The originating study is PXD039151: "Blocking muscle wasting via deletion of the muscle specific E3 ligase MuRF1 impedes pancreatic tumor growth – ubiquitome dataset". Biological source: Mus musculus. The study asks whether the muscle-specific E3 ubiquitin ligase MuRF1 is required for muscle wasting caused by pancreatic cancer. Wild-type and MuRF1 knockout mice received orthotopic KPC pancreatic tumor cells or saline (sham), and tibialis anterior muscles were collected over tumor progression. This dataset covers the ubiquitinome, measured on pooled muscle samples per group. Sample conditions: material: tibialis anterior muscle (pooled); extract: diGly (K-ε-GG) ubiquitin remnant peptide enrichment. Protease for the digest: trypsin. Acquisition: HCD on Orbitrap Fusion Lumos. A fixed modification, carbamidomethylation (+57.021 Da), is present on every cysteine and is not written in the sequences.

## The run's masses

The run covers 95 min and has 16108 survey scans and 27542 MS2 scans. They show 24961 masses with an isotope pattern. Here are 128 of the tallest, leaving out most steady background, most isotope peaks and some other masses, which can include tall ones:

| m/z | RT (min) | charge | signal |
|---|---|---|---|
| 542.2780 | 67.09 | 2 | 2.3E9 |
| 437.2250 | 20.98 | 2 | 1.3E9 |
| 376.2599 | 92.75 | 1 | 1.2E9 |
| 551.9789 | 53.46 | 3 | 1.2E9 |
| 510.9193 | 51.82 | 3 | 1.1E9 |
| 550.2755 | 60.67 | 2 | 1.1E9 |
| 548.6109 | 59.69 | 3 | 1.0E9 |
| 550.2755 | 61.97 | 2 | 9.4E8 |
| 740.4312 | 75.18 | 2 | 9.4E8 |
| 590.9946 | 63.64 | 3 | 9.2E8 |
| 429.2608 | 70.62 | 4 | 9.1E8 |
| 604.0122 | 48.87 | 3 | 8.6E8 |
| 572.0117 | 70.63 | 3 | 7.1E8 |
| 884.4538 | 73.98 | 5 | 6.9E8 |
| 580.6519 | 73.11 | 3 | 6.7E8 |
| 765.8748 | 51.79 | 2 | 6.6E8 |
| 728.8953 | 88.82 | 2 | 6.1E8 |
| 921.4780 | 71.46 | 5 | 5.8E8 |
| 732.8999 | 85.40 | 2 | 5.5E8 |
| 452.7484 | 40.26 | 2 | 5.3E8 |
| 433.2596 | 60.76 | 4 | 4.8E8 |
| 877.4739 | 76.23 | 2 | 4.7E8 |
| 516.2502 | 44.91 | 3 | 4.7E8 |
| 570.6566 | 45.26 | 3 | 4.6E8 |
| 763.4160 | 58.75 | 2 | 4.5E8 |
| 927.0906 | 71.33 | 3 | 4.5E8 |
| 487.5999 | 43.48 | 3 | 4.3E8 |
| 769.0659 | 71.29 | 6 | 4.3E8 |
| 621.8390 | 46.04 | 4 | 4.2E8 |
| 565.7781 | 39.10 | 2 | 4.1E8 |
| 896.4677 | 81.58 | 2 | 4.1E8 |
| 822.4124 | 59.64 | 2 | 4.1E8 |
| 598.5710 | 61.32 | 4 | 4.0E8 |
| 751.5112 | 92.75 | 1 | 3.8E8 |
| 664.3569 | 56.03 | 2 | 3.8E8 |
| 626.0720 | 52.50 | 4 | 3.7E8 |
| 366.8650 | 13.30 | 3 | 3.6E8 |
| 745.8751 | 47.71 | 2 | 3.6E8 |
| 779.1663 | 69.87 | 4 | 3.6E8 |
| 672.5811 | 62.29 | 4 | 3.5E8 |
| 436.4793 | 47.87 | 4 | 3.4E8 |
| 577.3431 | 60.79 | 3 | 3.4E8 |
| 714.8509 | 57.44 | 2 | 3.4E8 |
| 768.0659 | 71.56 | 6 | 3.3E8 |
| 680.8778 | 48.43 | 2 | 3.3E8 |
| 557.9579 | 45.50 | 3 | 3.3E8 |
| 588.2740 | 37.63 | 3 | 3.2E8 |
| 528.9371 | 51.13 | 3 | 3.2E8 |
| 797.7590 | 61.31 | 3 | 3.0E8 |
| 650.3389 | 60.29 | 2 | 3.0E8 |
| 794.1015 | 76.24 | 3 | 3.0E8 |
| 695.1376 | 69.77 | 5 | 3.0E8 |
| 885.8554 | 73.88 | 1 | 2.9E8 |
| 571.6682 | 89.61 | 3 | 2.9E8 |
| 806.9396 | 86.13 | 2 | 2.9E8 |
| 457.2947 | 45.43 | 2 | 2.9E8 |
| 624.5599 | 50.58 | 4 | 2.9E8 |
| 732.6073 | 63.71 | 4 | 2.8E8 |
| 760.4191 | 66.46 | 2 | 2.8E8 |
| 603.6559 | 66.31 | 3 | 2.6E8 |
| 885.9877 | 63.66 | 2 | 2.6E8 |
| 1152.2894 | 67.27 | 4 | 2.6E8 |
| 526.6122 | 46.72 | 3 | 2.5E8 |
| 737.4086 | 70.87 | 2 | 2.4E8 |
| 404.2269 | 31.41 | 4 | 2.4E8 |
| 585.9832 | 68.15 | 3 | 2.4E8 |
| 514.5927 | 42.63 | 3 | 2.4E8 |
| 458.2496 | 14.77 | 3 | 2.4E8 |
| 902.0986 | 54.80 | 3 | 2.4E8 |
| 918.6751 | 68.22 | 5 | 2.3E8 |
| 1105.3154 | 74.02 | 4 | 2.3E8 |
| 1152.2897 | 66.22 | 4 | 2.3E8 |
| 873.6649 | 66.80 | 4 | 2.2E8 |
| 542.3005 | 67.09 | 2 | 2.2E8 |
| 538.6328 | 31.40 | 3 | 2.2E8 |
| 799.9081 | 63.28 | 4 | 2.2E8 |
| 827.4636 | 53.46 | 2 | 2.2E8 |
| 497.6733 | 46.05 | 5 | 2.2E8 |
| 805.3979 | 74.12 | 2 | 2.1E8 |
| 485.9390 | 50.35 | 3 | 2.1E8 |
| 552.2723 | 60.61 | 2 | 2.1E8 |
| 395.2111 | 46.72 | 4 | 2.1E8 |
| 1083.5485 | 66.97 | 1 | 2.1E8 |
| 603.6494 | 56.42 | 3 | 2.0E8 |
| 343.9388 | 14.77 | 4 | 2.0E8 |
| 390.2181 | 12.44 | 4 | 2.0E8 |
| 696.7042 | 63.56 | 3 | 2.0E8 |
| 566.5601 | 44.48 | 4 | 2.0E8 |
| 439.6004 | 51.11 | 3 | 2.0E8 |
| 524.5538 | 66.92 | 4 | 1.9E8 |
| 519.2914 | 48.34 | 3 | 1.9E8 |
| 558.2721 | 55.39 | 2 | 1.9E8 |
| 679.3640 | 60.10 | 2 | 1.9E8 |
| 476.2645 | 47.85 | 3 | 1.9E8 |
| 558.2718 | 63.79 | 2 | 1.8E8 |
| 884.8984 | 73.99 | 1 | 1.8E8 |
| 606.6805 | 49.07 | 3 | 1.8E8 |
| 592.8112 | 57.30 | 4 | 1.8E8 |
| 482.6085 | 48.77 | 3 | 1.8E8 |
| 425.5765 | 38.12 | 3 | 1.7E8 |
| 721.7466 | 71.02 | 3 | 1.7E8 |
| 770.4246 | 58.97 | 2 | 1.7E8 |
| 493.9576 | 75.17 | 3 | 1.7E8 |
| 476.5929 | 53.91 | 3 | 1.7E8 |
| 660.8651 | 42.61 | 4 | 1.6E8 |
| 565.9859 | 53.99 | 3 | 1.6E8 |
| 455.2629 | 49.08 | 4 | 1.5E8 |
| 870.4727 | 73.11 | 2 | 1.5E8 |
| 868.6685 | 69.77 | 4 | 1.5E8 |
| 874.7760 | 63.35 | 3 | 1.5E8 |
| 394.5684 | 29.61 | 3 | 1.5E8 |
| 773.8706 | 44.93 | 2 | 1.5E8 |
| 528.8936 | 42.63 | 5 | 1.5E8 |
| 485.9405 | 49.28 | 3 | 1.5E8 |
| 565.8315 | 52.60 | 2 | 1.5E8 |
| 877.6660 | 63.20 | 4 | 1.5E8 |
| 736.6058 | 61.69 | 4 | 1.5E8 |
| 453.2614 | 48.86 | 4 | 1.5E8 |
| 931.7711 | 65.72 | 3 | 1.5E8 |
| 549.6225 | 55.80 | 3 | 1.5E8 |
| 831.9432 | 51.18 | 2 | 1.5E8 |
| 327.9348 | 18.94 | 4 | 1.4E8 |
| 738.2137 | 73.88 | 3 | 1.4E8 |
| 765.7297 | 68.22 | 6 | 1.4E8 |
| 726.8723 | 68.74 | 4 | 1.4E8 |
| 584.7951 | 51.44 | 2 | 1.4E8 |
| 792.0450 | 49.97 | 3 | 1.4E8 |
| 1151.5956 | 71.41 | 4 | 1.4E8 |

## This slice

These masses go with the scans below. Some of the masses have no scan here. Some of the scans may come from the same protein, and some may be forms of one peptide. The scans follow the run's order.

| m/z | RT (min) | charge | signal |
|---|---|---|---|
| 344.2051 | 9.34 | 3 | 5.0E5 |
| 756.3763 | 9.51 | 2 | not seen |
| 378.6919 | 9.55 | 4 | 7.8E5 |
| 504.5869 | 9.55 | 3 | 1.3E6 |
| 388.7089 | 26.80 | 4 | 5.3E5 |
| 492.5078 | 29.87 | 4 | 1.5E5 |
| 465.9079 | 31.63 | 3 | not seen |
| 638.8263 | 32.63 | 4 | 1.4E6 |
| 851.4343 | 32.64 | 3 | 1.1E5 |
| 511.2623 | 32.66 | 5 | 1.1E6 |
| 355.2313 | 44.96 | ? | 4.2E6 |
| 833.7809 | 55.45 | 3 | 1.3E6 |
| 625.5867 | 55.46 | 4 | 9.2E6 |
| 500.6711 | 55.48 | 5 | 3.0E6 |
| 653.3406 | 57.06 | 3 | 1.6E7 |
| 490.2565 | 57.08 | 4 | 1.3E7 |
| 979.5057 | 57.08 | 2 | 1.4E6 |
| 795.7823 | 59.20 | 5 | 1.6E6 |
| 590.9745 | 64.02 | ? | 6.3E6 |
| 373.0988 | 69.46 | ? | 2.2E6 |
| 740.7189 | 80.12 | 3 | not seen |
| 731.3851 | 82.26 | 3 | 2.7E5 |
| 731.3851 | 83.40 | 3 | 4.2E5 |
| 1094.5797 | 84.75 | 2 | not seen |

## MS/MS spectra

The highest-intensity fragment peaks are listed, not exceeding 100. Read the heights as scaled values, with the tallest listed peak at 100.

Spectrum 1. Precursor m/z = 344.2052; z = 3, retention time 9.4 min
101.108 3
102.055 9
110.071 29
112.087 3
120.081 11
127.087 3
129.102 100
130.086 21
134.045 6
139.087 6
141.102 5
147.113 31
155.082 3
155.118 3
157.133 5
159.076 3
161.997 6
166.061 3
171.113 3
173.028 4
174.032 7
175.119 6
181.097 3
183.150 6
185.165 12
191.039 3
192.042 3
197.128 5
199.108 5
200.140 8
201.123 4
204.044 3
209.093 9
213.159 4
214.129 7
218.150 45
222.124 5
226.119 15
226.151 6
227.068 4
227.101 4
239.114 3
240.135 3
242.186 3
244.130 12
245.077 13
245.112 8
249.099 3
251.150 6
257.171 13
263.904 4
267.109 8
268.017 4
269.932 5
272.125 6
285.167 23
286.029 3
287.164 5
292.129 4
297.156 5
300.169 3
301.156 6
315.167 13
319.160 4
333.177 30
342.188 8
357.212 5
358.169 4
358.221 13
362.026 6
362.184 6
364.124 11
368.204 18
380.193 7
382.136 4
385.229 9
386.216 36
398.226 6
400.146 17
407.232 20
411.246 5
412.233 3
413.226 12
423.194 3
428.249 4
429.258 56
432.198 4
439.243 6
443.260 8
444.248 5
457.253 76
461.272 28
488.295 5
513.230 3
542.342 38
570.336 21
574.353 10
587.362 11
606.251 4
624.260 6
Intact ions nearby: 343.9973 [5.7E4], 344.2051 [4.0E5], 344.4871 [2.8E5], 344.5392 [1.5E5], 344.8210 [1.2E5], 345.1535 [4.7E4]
Fragment matches:
ion	m/z
y1 +K	147.113
y2 +A	218.150
y3 +D	333.177
y4 +K	461.272
y5 +I	574.353
b2 +RG	214.129
b3 +A	285.167
b4 +T	386.216
b5 +A	457.253
b6 +I	570.336
b8++ +KD	407.232
y1-H2O	129.102
y1-NH3	130.086
y2-H2O	200.140
y2-NH3	201.123
y3-H2O	315.167
y4-H2O	443.260
y4-NH3	444.248
b4-H2O	368.204
b5-H2O	439.243
b8-H2O++	398.226
a3	257.171
a4	358.221
a5	429.258
a6	542.342
int(ATA-H2O)	226.119
int(ATA)	244.130
int(IKD)	357.212
int(AIKD)	428.249
K immonium	101.108
R-NH3 immonium	112.087
Top candidate: RGATAIKDAK - 99%

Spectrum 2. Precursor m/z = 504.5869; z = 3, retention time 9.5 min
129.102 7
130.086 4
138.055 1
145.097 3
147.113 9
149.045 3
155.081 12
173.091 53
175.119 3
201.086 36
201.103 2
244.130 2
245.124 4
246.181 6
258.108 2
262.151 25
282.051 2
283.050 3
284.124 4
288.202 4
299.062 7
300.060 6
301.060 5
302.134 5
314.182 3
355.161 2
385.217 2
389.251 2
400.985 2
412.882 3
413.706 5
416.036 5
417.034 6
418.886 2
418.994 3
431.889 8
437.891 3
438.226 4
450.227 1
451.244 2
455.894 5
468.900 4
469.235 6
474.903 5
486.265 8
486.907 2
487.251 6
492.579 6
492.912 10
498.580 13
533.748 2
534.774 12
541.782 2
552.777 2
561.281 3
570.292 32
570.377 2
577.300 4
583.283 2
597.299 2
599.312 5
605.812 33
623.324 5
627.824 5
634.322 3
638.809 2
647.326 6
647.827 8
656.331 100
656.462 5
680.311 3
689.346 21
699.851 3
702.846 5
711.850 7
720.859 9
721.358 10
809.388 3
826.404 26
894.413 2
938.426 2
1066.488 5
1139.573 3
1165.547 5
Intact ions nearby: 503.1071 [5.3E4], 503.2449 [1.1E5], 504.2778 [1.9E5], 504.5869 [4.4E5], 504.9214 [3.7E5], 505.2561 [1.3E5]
Fragment matches:
ion	m/z
y1 +K	147.113
y2 +V	246.181
y6	689.346
y7 +H	826.404
y7++	413.706
y8++ +K[+114.0429]	534.774
y9 +A	1139.573
y9++	570.292
y10++ +A	605.812
y11++ +T	656.331
y11+++	437.891
y12++ +E	720.859
b2 +AE	201.086
b3 +T	302.134
y1-H2O	129.102
y1-NH3	130.086
y10-NH3++	597.299
y11-H2O++	647.326
y11-NH3++	647.827
y12-H2O++	711.850
b3-H2O	284.124
b4-H2O	355.161
a2	173.091
parent-H2O+++	498.580
int(TAA)	244.130
int(EQ)	258.108
int(AK[+114.0429])	314.182
int(AAK[+114.0429])	385.217
int(AK[+114.0429]H)	451.244
int(TAAK[+114.0429])	486.265
y11+++ isotope	438.226
y12++ isotope	721.358
Top candidate: AETAAK[+114.0429]HGEEQVK - 99%

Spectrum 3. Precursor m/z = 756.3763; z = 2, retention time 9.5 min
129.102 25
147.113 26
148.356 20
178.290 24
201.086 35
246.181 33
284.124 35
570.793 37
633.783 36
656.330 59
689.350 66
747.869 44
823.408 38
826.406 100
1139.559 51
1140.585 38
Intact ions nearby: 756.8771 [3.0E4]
The same neutral mass as scan 2, in a different charge state and at about the same time. Shared peaks include scan 2's b2, y1, y2, y6, y7, y9 and y11++.
Fragment matches:
ion	m/z
y1 +K	147.113
y2 +V	246.181
y6	689.350
y7 +H	826.406
y9 +AK[+114.0429]	1139.559
y11++ +TA	656.330
b2 +AE	201.086
b7	823.408
b11++	633.783
y1-H2O	129.102
b3-H2O	284.124
parent-NH3++	747.869
Top candidate: AETAAK[+114.0429]HGEEQVK - 99%

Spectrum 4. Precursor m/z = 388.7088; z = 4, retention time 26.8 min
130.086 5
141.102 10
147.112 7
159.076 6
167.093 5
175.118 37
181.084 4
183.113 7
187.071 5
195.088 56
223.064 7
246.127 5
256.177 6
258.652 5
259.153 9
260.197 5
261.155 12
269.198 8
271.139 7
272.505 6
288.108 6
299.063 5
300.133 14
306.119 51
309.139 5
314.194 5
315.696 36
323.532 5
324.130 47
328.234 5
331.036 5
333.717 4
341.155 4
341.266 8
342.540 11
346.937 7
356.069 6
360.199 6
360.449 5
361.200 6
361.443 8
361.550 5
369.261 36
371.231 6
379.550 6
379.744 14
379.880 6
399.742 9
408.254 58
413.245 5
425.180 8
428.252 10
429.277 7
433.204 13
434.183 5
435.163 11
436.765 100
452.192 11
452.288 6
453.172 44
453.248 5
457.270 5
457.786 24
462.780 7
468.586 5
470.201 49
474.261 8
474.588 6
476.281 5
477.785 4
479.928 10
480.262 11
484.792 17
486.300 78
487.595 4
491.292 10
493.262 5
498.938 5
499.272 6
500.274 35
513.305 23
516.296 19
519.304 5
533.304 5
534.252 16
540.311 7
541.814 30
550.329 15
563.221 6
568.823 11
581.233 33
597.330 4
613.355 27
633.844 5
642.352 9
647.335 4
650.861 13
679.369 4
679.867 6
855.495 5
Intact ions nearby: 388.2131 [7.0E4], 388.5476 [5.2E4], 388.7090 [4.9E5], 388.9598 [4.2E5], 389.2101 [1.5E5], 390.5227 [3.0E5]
Fragment matches:
ion	m/z
y1 +R	175.118
y3++ +WR	259.153
y4++ +I	315.696
y5++ +K[+114.0429]	436.765
y6++ +V	486.300
y7++ +Q	550.329
y9++ +EE	679.369
y9+++	453.248
b2 +HG	195.088
b3 +E	324.130
b4 +E	453.172
b5 +Q	581.233
y2-NH3	314.194
y3-NH3	500.274
y4-NH3	613.355
y5-NH3	855.495
y5-NH3++	428.252
y6-NH3++	477.785
y7-NH3++	541.814
b3-H2O	306.119
b4-H2O	435.163
b5-H2O	563.221
a2	167.093
a4	425.180
int(GE-CO)	159.076
int(GE)	187.071
y9++ isotope	679.867
Top candidate: HGEEQVK[+114.0429]IWRR - 99%

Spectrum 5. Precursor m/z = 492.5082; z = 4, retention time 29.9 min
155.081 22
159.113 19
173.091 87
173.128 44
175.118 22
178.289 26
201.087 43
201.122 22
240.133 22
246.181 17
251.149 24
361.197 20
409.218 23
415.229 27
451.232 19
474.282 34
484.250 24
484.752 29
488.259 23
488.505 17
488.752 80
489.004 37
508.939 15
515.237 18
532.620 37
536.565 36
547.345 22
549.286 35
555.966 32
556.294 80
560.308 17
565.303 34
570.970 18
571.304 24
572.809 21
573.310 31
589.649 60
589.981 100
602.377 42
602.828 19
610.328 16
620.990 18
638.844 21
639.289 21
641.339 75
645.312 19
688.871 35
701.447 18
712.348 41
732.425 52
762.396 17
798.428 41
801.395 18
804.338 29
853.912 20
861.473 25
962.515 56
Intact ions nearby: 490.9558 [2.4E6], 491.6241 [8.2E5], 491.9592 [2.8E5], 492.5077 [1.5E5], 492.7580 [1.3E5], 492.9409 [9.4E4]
Against scan 2, this peptide measures about 455.26 Da heavier. Shared peaks include scan 2's b2. Moved by the same mass, divided by the ion's charge: scan 2's y1 to 602.377 (y4 here), y2 to 701.447 (y5 here), y7++ to 641.339 (y10++ here), y11+++ to 589.649 (y14+++ here).
Fragment matches:
ion	m/z
y1 +R	175.118
y2 +W	361.197
y3 +I	474.282
y4 +K	602.377
y5 +V	701.447
y9++	572.809
y10++ +H	641.339
y13+++ +AAK[+114.0429]	555.966
y14+++ +T	589.649
b2 +AE	201.087
a2	173.091
y14+++ isotope	589.981
Top candidate: AETAAK[+114.0429]HGEEQVKIWR - 99%

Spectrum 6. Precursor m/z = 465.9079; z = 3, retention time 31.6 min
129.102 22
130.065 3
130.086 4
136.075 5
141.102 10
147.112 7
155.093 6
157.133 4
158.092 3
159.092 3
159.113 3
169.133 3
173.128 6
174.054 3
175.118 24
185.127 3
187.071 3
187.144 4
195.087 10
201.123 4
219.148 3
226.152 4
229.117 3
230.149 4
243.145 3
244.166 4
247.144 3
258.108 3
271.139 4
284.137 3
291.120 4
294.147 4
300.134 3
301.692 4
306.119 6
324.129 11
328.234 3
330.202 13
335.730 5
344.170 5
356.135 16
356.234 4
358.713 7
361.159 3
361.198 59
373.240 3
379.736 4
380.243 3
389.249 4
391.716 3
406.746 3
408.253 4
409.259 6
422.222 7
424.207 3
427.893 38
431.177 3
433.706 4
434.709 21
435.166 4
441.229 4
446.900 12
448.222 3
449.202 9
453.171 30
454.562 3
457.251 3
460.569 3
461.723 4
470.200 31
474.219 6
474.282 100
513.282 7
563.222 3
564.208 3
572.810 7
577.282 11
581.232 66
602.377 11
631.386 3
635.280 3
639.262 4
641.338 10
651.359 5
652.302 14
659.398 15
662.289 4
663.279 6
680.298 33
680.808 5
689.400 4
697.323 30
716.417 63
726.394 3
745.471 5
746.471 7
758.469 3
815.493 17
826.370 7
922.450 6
Relative to scan 4, the neutral mass is about 156.10 Da lighter. Recurring here: scan 4's b2, b3, b4, b5 and y1. Shifted by that mass, divided by the ion's charge: that scan's y5++ to 358.713 (y4++ here), y6++ to 408.253 (y5++ here).
Fragment matches:
ion	m/z
y1 +R	175.118
y2 +W	361.198
y3 +I	474.282
y4 +K[+114.0429]	716.417
y4++	358.713
y5 +V	815.493
y5++	408.253
b2 +HG	195.087
b3 +E	324.129
b4 +E	453.171
b5 +Q	581.232
b5++	291.120
b6 +V	680.298
b7++ +K[+114.0429]	461.723
y1-NH3	158.092
y2-NH3	344.170
y3-NH3	457.251
b3-H2O	306.119
b4-H2O	435.166
b5-H2O	563.222
b5-NH3	564.208
b6-H2O	662.289
b6-NH3	663.279
a6	652.302
int(GE)	187.071
int(EQ)	258.108
W immonium	159.092
Top candidate: HGEEQVK[+114.0429]IWR - 99%

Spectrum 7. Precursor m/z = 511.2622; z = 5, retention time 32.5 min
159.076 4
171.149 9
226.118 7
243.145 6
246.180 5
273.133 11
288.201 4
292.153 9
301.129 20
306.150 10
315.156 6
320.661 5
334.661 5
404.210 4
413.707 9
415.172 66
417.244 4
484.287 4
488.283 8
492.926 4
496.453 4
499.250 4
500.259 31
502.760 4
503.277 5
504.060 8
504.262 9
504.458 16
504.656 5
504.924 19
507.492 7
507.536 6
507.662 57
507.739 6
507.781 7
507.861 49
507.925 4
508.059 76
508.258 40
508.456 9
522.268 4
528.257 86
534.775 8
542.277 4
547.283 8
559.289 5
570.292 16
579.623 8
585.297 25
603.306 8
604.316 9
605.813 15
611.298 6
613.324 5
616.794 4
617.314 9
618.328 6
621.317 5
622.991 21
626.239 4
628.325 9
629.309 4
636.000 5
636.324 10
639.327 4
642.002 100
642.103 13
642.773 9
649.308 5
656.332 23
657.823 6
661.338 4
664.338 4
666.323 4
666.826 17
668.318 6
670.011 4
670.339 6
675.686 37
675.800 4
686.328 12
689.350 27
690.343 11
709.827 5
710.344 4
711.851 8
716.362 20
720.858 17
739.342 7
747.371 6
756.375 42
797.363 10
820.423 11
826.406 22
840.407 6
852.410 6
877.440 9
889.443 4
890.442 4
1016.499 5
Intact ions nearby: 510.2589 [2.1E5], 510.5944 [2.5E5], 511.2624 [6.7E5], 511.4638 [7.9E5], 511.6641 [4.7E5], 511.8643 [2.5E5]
Against scan 2, this peptide measures about 1040.54 Da heavier. Shared peaks include scan 2's y6, y7, y7++, y8++, y9++, y10++, y11++ and y12++.
Fragment matches:
ion	m/z
y2 +VK	246.180
y4 +EQ	503.277
y6 +GE	689.350
y7 +H	826.406
y7++	413.707
y8++ +K[+114.0429]	534.775
y9++ +A	570.292
y10++ +A	605.813
y10+++	404.210
y11++ +T	656.332
y12++ +E	720.858
y13++ +A	756.375
y14++ +K	820.423
y14+++	547.283
y15++ +N	877.440
y15+++	585.297
y16+++ +L	622.991
y17+++ +G	642.002
y18+++ +T	675.686
b2 +HY	301.129
b4 +GG	415.172
b5 +L	528.257
b6 +T	629.309
b6++	315.156
b7 +G	686.328
b12++	621.317
y12-H2O++	711.851
y13-H2O++	747.371
b6-H2O	611.298
b6-H2O++	306.150
b7-H2O	668.318
b7-H2O++	334.661
b19-H2O++	1016.499
a2	273.133
a5	500.259
parent-H2O^5	507.662
parent-NH3^5	507.861
int(TG)	159.076
int(NK)	243.145
int(AK[+114.0429]HG)	508.258
parent-NH3^5 isotope	508.059
Top candidate: HYGGLTGLNKAETAAK[+114.0429]HGEEQVK - 98%

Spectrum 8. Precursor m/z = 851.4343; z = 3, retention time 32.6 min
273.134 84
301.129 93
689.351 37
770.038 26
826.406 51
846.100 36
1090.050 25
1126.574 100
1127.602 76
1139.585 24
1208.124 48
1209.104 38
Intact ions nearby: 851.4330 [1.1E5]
Same neutral mass as scan 7, in a different charge state and at about the same time. Shared peaks include scan 7's b2, y6 and y7.
Fragment matches:
ion	m/z
y6	689.351
y7 +H	826.406
y9 +AK[+114.0429]	1139.585
y21++	1126.574
y22++ +Y	1208.124
b2 +HY	301.129
b20++	1090.050
a2	273.134
Top candidate: HYGGLTGLNKAETAAK[+114.0429]HGEEQVK - 90%

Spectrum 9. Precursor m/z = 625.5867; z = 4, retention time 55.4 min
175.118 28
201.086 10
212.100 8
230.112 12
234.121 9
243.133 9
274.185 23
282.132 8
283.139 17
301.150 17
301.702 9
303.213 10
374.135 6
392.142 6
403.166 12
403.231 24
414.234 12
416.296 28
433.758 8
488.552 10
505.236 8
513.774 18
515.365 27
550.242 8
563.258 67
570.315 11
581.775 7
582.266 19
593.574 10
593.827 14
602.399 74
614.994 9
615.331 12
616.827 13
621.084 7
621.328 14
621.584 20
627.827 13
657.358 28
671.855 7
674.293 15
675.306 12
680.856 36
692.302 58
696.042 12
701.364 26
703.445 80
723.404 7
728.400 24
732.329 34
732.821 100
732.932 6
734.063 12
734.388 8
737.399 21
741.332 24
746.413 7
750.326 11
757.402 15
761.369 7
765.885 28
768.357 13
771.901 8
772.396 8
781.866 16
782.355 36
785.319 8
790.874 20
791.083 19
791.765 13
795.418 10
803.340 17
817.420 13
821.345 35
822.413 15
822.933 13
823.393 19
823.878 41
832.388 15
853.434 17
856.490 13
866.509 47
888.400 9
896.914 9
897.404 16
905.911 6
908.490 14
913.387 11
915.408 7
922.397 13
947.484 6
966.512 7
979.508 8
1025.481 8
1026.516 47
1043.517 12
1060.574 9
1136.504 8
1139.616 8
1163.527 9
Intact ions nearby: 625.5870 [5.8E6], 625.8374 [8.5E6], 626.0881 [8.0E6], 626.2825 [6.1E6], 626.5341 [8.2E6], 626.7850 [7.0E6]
Fragment matches:
ion	m/z
y1 +R	175.118
y2 +K	303.213
y3 +L	416.296
y4 +V	515.365
y5 +S	602.399
y5++	301.702
y6 +T	703.445
y7 +Y	866.509
y7++	433.758
y8++ +C	513.774
y9 +I	1139.616
y9++	570.315
y10++ +D	627.827
y11++ +F	701.364
y12++ +E	765.885
y13++ +I	822.413
y15+++ +AK	614.994
y16++ +D	979.508
y17+++ +K	696.042
y19+++ +AI	757.402
y20+++ +T	791.083
y20++++	593.574
b3 +GAT	230.112
b4 +A	301.150
b5 +I	414.234
b7 +KD	657.358
b8 +A	728.400
b9 +K	856.490
b13++	680.856
b14++ +I	737.399
b15++ +C	817.420
b3-H2O	212.100
b4-H2O	283.139
b13-H2O++	671.855
parent-H2O++++	621.084
parent-NH3++++	621.328
int(IE)	243.133
int(EFD-H2O)	374.135
int(EFD)	392.142
y20++++ isotope	593.827
y15+++ isotope	615.331
parent-NH3++++ isotope	621.584
Top candidate: GATAIKDAKIEFDICYTSVLKR - 99%
Looks chimeric with: QGPHFAEYLHWDVTEECEVR/4 at m/z 626.28, with y2 274.185, y3 403.231, y4 563.258, y5 692.302, y6 821.345, y7 922.397

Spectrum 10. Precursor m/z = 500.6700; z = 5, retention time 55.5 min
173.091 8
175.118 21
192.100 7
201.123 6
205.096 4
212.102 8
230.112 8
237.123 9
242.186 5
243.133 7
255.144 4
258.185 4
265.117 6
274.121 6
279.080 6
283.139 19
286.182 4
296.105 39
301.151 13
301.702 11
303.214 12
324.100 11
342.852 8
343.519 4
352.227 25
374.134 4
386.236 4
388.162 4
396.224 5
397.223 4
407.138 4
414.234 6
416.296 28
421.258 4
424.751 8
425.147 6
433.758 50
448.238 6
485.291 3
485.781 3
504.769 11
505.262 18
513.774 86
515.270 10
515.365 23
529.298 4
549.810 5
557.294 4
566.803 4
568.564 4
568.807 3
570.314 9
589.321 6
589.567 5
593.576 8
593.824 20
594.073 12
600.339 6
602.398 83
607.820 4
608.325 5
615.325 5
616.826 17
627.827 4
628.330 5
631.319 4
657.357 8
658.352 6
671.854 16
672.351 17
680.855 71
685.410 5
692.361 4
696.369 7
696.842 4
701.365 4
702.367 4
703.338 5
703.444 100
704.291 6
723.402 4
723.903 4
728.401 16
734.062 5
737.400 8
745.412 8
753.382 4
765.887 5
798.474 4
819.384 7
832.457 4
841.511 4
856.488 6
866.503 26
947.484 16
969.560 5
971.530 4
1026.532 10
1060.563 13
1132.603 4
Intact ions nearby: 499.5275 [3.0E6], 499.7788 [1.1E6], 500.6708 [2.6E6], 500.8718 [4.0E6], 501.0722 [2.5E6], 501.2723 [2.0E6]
The same neutral mass as scan 9, at another charge and at about the same time. The peaks in common include that scan's y6, y7, y7++, y8++, y9++, y10++, y11++ and y12++.
Fragment matches:
ion	m/z
y1 +R	175.118
y2 +K	303.214
y3 +L	416.296
y4 +V	515.365
y4++	258.185
y5 +S	602.398
y5++	301.702
y6 +T	703.444
y6++	352.227
y7 +Y	866.503
y7++	433.758
y8 +C	1026.532
y8++	513.774
y8+++	342.852
y9++ +I	570.314
y10++ +D	627.827
y11++ +F	701.365
y12++ +E	765.887
b3 +GAT	230.112
b4 +A	301.151
b5 +I	414.234
b7 +KD	657.357
b8 +A	728.401
b9 +K	856.488
b10 +I	969.560
b10++	485.291
b11++ +E	549.810
b13++ +FD	680.855
b14++ +I	737.400
y2-NH3	286.182
y7-H2O++	424.751
y8-H2O++	504.769
y8-NH3++	505.262
y11-H2O++	692.361
b3-H2O	212.102
b4-H2O	283.139
b5-H2O	396.224
b13-H2O++	671.854
b13-NH3++	672.351
a5	386.236
int(AT)	173.091
int(YT-CO)	237.123
int(IK)	242.186
int(IE)	243.133
int(YT)	265.117
int(IC)	274.121
int(CY-CO)	296.105
int(CY)	324.100
int(CYT-H2O)	407.138
int(CYT)	425.147
y10++ isotope	628.330
Top candidate: GATAIKDAKIEFDICYTSVLKR - 99%

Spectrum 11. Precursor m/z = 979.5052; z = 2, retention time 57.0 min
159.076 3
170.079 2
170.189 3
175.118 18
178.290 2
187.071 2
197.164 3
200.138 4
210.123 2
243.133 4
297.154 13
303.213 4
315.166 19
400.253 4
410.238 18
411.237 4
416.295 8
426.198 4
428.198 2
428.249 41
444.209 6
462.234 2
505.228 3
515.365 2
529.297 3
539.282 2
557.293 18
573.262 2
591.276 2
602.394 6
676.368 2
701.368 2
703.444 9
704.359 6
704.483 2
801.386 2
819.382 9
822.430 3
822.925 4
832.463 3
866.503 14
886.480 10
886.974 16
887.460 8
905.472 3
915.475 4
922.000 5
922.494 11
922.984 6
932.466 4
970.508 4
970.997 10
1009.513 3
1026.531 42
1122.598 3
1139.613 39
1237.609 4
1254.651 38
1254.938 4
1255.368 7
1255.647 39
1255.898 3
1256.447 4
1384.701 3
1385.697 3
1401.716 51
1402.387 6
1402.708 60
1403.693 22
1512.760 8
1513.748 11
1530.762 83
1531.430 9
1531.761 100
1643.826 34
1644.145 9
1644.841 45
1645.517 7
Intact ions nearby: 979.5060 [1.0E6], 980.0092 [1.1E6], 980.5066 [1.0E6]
Relative to scan 10, this peptide measures about 541.32 Da lighter. Shared peaks include scan 10's y2, y3, y4, y5, y6, y7, y8 and y11++. Shifted by that mass: scan 10's b9 to 315.166 (b3 here), b10 to 428.249 (b4 here).
Fragment matches:
ion	m/z
y1 +R	175.118
y2 +K	303.213
y3 +L	416.295
y4 +V	515.365
y5 +S	602.394
y6 +T	703.444
y7 +Y	866.503
y8 +C	1026.531
y9 +I	1139.613
y10 +D	1254.651
y11 +F	1401.716
y11++	701.368
y12 +E	1530.762
y13 +I	1643.826
y13++	822.430
y14++ +K	886.480
y15++ +A	922.000
b2 +DA	187.071
b3 +K	315.166
b4 +I	428.249
b5 +E	557.293
b6 +F	704.359
b7 +D	819.382
b8 +I	932.466
y8-NH3	1009.513
y9-NH3	1122.598
y10-NH3	1237.609
y11-NH3	1384.701
y12-H2O	1512.760
y12-NH3	1513.748
b3-H2O	297.154
b4-H2O	410.238
b5-H2O	539.282
b7-H2O	801.386
a2	159.076
a4	400.253
a5	529.297
a6	676.368
parent-H2O++	970.508
parent-NH3++	970.997
int(AK)	200.138
int(IE)	243.133
int(IEFD)	505.228
y13++ isotope	822.925
y14++ isotope	886.974
y10 isotope	1255.647
y11-NH3 isotope	1385.697
y11 isotope	1402.708
y12 isotope	1531.761
y13 isotope	1644.841
Top candidate: DAKIEFDICYTSVLKR - 99%

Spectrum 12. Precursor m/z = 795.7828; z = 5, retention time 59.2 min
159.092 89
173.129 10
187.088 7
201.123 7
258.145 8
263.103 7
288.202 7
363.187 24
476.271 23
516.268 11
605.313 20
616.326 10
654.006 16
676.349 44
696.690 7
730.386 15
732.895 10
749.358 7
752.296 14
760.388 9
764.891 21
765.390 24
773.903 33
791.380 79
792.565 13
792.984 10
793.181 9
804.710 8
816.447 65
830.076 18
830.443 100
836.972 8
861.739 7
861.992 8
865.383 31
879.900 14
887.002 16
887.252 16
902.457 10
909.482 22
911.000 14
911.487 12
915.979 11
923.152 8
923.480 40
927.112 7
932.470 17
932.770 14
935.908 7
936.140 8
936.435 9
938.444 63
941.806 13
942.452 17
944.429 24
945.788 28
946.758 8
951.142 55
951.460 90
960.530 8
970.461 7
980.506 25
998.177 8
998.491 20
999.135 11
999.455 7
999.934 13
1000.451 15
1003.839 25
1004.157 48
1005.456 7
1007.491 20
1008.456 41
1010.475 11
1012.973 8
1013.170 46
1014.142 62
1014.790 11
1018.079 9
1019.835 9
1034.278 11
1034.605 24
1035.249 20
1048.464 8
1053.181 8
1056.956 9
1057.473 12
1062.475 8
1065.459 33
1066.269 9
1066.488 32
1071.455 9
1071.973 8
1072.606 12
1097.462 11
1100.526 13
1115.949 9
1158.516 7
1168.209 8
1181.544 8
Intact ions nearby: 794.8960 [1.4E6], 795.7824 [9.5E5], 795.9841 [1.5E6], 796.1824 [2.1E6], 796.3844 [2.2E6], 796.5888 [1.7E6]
Fragment matches:
ion	m/z
y3 +SEK	363.187
y4 +L	476.271
y5 +E	605.313
y6 +A	676.349
y7 +D	791.380
y8 +F	938.444
y10 +GW	1181.544
y14++	879.900
y15++ +E	944.429
y16++ +Q	1008.456
y17++ +N	1065.459
y18++ +W	1158.516
y24+++	999.135
b12++	730.386
b13++ +S	773.903
b13+++	516.268
b14++ +L	830.443
b15++ +W	923.480
b16++ +N	980.506
b16+++	654.006
b17+++ +Q	696.690
b23+++	951.142
b24+++ +W	1013.170
b26+++ +FD	1100.526
y2-H2O	258.145
y15-NH3++	935.908
y16-H2O++	999.455
y16-NH3++	999.934
y17-NH3++	1056.956
b13-H2O++	764.891
b13-NH3++	765.390
int(SL-CO)	173.129
int(SL)	201.123
int(FD)	263.103
W immonium	159.092
Top candidate: [+42.0106]-TTHRLVMVRHGESLWNQENRFCGWFDAELSEK - 99%

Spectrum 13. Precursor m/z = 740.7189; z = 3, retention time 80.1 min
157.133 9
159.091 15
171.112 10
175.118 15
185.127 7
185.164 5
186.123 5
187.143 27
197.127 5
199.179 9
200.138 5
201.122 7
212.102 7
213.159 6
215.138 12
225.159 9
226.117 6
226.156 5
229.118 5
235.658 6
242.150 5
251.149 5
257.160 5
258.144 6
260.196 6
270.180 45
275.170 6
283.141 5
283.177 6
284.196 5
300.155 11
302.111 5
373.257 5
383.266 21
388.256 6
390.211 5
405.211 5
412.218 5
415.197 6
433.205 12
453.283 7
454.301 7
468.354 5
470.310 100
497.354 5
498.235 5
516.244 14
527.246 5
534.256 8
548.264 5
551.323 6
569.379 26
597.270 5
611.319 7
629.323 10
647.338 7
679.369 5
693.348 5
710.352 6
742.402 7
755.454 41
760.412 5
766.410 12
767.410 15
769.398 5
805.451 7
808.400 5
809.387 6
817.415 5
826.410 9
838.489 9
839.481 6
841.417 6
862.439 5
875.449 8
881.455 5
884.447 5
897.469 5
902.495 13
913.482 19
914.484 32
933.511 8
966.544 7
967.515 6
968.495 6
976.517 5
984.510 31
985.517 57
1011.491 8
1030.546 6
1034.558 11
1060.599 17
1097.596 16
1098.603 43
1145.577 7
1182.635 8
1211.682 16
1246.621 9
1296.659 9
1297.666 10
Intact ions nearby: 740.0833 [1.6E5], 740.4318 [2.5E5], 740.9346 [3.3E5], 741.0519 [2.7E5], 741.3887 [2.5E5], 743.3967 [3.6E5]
Fragment matches:
ion	m/z
y1 +R	175.118
y3 +VV	373.257
y4 +P	470.310
y4++	235.658
y5 +V	569.379
y6 +W	755.454
y7 +M[+15.9949]	902.495
y8 +Q	1030.546
y9 +D	1145.577
y10 +T	1246.621
b2 +TL	215.138
b3 +W[+31.9898]	433.205
b4 +T	534.256
b5 +I	647.338
b6 +L	760.412
b7 +D	875.449
y2-NH3	257.160
y4-NH3	453.283
y7-CH4SO	838.489
y8-CH4SO	966.544
b2-H2O	197.127
b3-H2O	415.197
b4-H2O	516.244
b5-H2O	629.323
b6-H2O	742.402
a2	187.143
a3	405.211
W immonium	159.091
Top candidate: TLW[+31.9898]TILDVTDQM[+15.9949]WVPVVR - 90%

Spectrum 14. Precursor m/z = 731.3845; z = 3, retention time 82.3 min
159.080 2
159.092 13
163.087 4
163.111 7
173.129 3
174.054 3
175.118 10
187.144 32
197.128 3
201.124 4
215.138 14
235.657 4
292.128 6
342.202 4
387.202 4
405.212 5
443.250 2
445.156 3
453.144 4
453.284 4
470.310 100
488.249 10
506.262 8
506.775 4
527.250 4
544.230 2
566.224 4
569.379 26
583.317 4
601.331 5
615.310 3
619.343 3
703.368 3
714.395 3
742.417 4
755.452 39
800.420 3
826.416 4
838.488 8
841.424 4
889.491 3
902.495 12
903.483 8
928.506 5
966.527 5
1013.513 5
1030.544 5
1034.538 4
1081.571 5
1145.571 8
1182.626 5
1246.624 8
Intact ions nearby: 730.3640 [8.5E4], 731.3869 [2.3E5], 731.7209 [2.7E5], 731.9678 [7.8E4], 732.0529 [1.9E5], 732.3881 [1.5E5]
Against scan 13, the neutral mass is about 28.00 Da lighter. Shared peaks include scan 13's y4, y4++, y5, y6, y7, y8, y9 and y10. Shifted by that mass: scan 13's b3 to 405.212, b4 to 506.262, b5 to 619.343.
Fragment matches:
ion	m/z
y1 +R	175.118
y4 +PVV	470.310
y4++	235.657
y5 +V	569.379
y6 +W	755.452
y7 +M[+15.9949]	902.495
y8 +Q	1030.544
y9 +D	1145.571
y10 +T	1246.624
b2 +TL	215.138
b3 +W[+3.9949]	405.212
b4 +T	506.262
b5 +I	619.343
y4-NH3	453.284
y7-CH4SO	838.488
y8-NH3	1013.513
y9-CH4SO	1081.571
y10-CH4SO	1182.626
y10-NH3++	615.310
b2-H2O	197.128
b3-H2O	387.202
b4-H2O	488.249
b5-H2O	601.331
b8-H2O	928.506
a2	187.144
int(VT-CO)	173.129
int(VT)	201.124
int(W[+3.9949]T)	292.128
int(ILD)	342.202
int(TILD)	443.250
W immonium	159.092
Top candidate: TLW[+3.9949]TILDVTDQM[+15.9949]WVPVVR - 90%

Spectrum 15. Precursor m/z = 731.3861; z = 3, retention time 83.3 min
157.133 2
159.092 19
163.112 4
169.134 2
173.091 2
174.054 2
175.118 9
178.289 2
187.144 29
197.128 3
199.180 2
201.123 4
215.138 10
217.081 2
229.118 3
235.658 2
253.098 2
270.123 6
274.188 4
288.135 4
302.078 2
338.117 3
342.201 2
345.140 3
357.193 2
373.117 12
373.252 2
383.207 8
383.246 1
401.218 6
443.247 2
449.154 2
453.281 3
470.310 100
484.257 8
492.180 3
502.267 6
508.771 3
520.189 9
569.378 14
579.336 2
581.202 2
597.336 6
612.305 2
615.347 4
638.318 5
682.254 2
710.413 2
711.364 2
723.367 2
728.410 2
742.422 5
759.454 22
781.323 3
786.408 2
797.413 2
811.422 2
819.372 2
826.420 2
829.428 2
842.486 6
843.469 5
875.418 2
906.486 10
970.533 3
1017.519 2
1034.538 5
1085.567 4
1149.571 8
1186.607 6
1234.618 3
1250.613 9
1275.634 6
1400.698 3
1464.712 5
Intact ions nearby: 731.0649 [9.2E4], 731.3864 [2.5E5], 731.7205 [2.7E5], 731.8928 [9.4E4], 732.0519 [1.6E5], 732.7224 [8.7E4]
Same precursor as scan 14. A modification may sit on another residue here, which would move the fragments between the two sites. Shared peaks include scan 14's b2, y1, y4, y4++ and y5.
Fragment matches:
ion	m/z
y1 +R	175.118
y2 +V	274.188
y3 +V	373.252
y4 +P	470.310
y4++	235.658
y5 +V	569.378
y6 +W[+3.9949]	759.454
y7 +M[+15.9949]	906.486
y8 +Q	1034.538
y9 +D	1149.571
y10 +T	1250.613
y12 +DV	1464.712
b2 +TL	215.138
b3 +W	401.218
b4 +T	502.267
b5 +I	615.347
b7 +LD	843.469
y4-NH3	453.281
y6-NH3	742.422
y7-CH4SO	842.486
y8-NH3	1017.519
y9-CH4SO	1085.567
b2-H2O	197.128
b3-H2O	383.207
b4-H2O	484.257
b5-H2O	597.336
b6-H2O	710.413
a2	187.144
int(VT)	201.123
int(TD)	217.081
int(LD)	229.118
int(WT-H2O)	270.123
int(WT)	288.135
int(M[+15.9949]W[+3.9949])	338.117
int(ILD)	342.201
int(TDQ)	345.140
int(TILD)	443.247
int(DQM[+15.9949]W[+3.9949])	581.202
W immonium	159.092
Top candidate: TLWTILDVTDQM[+15.9949]W[+3.9949]VPVVR - 90%

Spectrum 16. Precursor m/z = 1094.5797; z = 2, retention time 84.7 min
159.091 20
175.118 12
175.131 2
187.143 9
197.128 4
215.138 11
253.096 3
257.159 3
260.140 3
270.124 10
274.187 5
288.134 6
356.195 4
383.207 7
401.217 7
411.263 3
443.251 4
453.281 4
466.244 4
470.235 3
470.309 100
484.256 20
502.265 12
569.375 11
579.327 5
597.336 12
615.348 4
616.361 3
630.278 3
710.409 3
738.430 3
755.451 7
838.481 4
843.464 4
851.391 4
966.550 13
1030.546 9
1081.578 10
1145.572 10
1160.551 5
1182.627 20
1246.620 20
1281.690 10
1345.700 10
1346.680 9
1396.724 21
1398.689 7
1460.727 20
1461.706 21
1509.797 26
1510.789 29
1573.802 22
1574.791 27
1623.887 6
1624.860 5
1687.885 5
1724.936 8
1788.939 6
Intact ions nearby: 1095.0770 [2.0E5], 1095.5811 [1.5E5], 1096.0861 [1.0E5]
Against scan 14, this peptide measures about 3.99 Da lighter. Recurring here: that scan's b2, y1, y4, y5, y6, y8, y9 and y10. Shifted by that mass: that scan's b3 to 401.217, b4 to 502.265, b5 to 615.348.
Fragment matches:
ion	m/z
y1 +R	175.118
y2 +V	274.187
y4 +PV	470.309
y5 +V	569.375
y6 +W	755.451
y8 +QM[+15.9949]	1030.546
y9 +D	1145.572
y10 +T	1246.620
y11 +V	1345.700
y12 +D	1460.727
y13 +L	1573.802
b2 +TL	215.138
b3 +W	401.217
b4 +T	502.265
b5 +I	615.348
b7 +LD	843.464
y2-NH3	257.159
y4-NH3	453.281
y6-NH3	738.430
y8-CH4SO	966.550
y9-CH4SO	1081.578
y10-CH4SO	1182.627
y11-CH4SO	1281.690
y12-CH4SO	1396.724
y13-CH4SO	1509.797
b2-H2O	197.128
b3-H2O	383.207
b4-H2O	484.256
b5-H2O	597.336
a2	187.143
int(WT-CO)	260.140
int(WT-H2O)	270.124
int(WT)	288.134
int(TILD)	443.251
W immonium	159.091
y13-CH4SO isotope	1510.789
Top candidate: TLWTILDVTDQM[+15.9949]WVPVVR - 99%

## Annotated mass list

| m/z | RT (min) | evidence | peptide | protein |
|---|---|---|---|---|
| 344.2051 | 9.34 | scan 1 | RGATAIKDAK | Pgam2 |
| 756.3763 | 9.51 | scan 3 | AETAAK[+114.0429]HGEEQVK | Pgam2 |
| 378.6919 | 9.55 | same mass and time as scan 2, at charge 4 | AETAAK[+114.0429]HGEEQVK | Pgam2 |
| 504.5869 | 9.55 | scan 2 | AETAAK[+114.0429]HGEEQVK | Pgam2 |
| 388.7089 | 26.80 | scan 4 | HGEEQVK[+114.0429]IWRR | Pgam2 |
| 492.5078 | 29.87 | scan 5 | AETAAK[+114.0429]HGEEQVKIWR | Pgam2 |
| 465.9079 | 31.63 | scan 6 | HGEEQVK[+114.0429]IWR | Pgam2 |
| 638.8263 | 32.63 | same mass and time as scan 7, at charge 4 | HYGGLTGLNKAETAAK[+114.0429]HGEEQVK | Pgam2 |
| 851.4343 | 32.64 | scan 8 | HYGGLTGLNKAETAAK[+114.0429]HGEEQVK | Pgam2 |
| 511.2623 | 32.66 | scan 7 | HYGGLTGLNKAETAAK[+114.0429]HGEEQVK | Pgam2 |
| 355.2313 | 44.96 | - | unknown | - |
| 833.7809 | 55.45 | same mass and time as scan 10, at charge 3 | GATAIKDAKIEFDICYTSVLKR | Pgam2 |
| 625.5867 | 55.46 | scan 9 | GATAIKDAKIEFDICYTSVLKR | Pgam2 |
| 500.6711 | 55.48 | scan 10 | GATAIKDAKIEFDICYTSVLKR | Pgam2 |
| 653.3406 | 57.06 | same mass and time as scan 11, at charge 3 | DAKIEFDICYTSVLKR | Pgam2 |
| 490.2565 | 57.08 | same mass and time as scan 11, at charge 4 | DAKIEFDICYTSVLKR | Pgam2 |
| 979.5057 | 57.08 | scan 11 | DAKIEFDICYTSVLKR | Pgam2 |
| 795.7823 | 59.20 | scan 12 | [+42.0106]-TTHRLVMVRHGESLWNQENRFCGWFDAELSEK | Pgam2 |
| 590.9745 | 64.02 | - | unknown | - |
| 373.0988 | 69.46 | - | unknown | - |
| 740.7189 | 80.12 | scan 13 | TLW[+31.9898]TILDVTDQM[+15.9949]WVPVVR | Pgam2 |
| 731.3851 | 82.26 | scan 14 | TLW[+3.9949]TILDVTDQM[+15.9949]WVPVVR | Pgam2 |
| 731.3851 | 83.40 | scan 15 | TLWTILDVTDQM[+15.9949]W[+3.9949]VPVVR | Pgam2 |
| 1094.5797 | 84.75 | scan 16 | TLWTILDVTDQM[+15.9949]WVPVVR | Pgam2 |

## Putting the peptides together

- Scans 1, 2, 3, 4, 5, 6, 7, 8, 9, 10, 11, 12, 13, 14, 15 and 16: 10 peptides of Phosphoglycerate mutase 2 (Pgam2, O70250). These scans cover residues 2-33, 40-62, 66-83 and 91-117 of its 253 residues.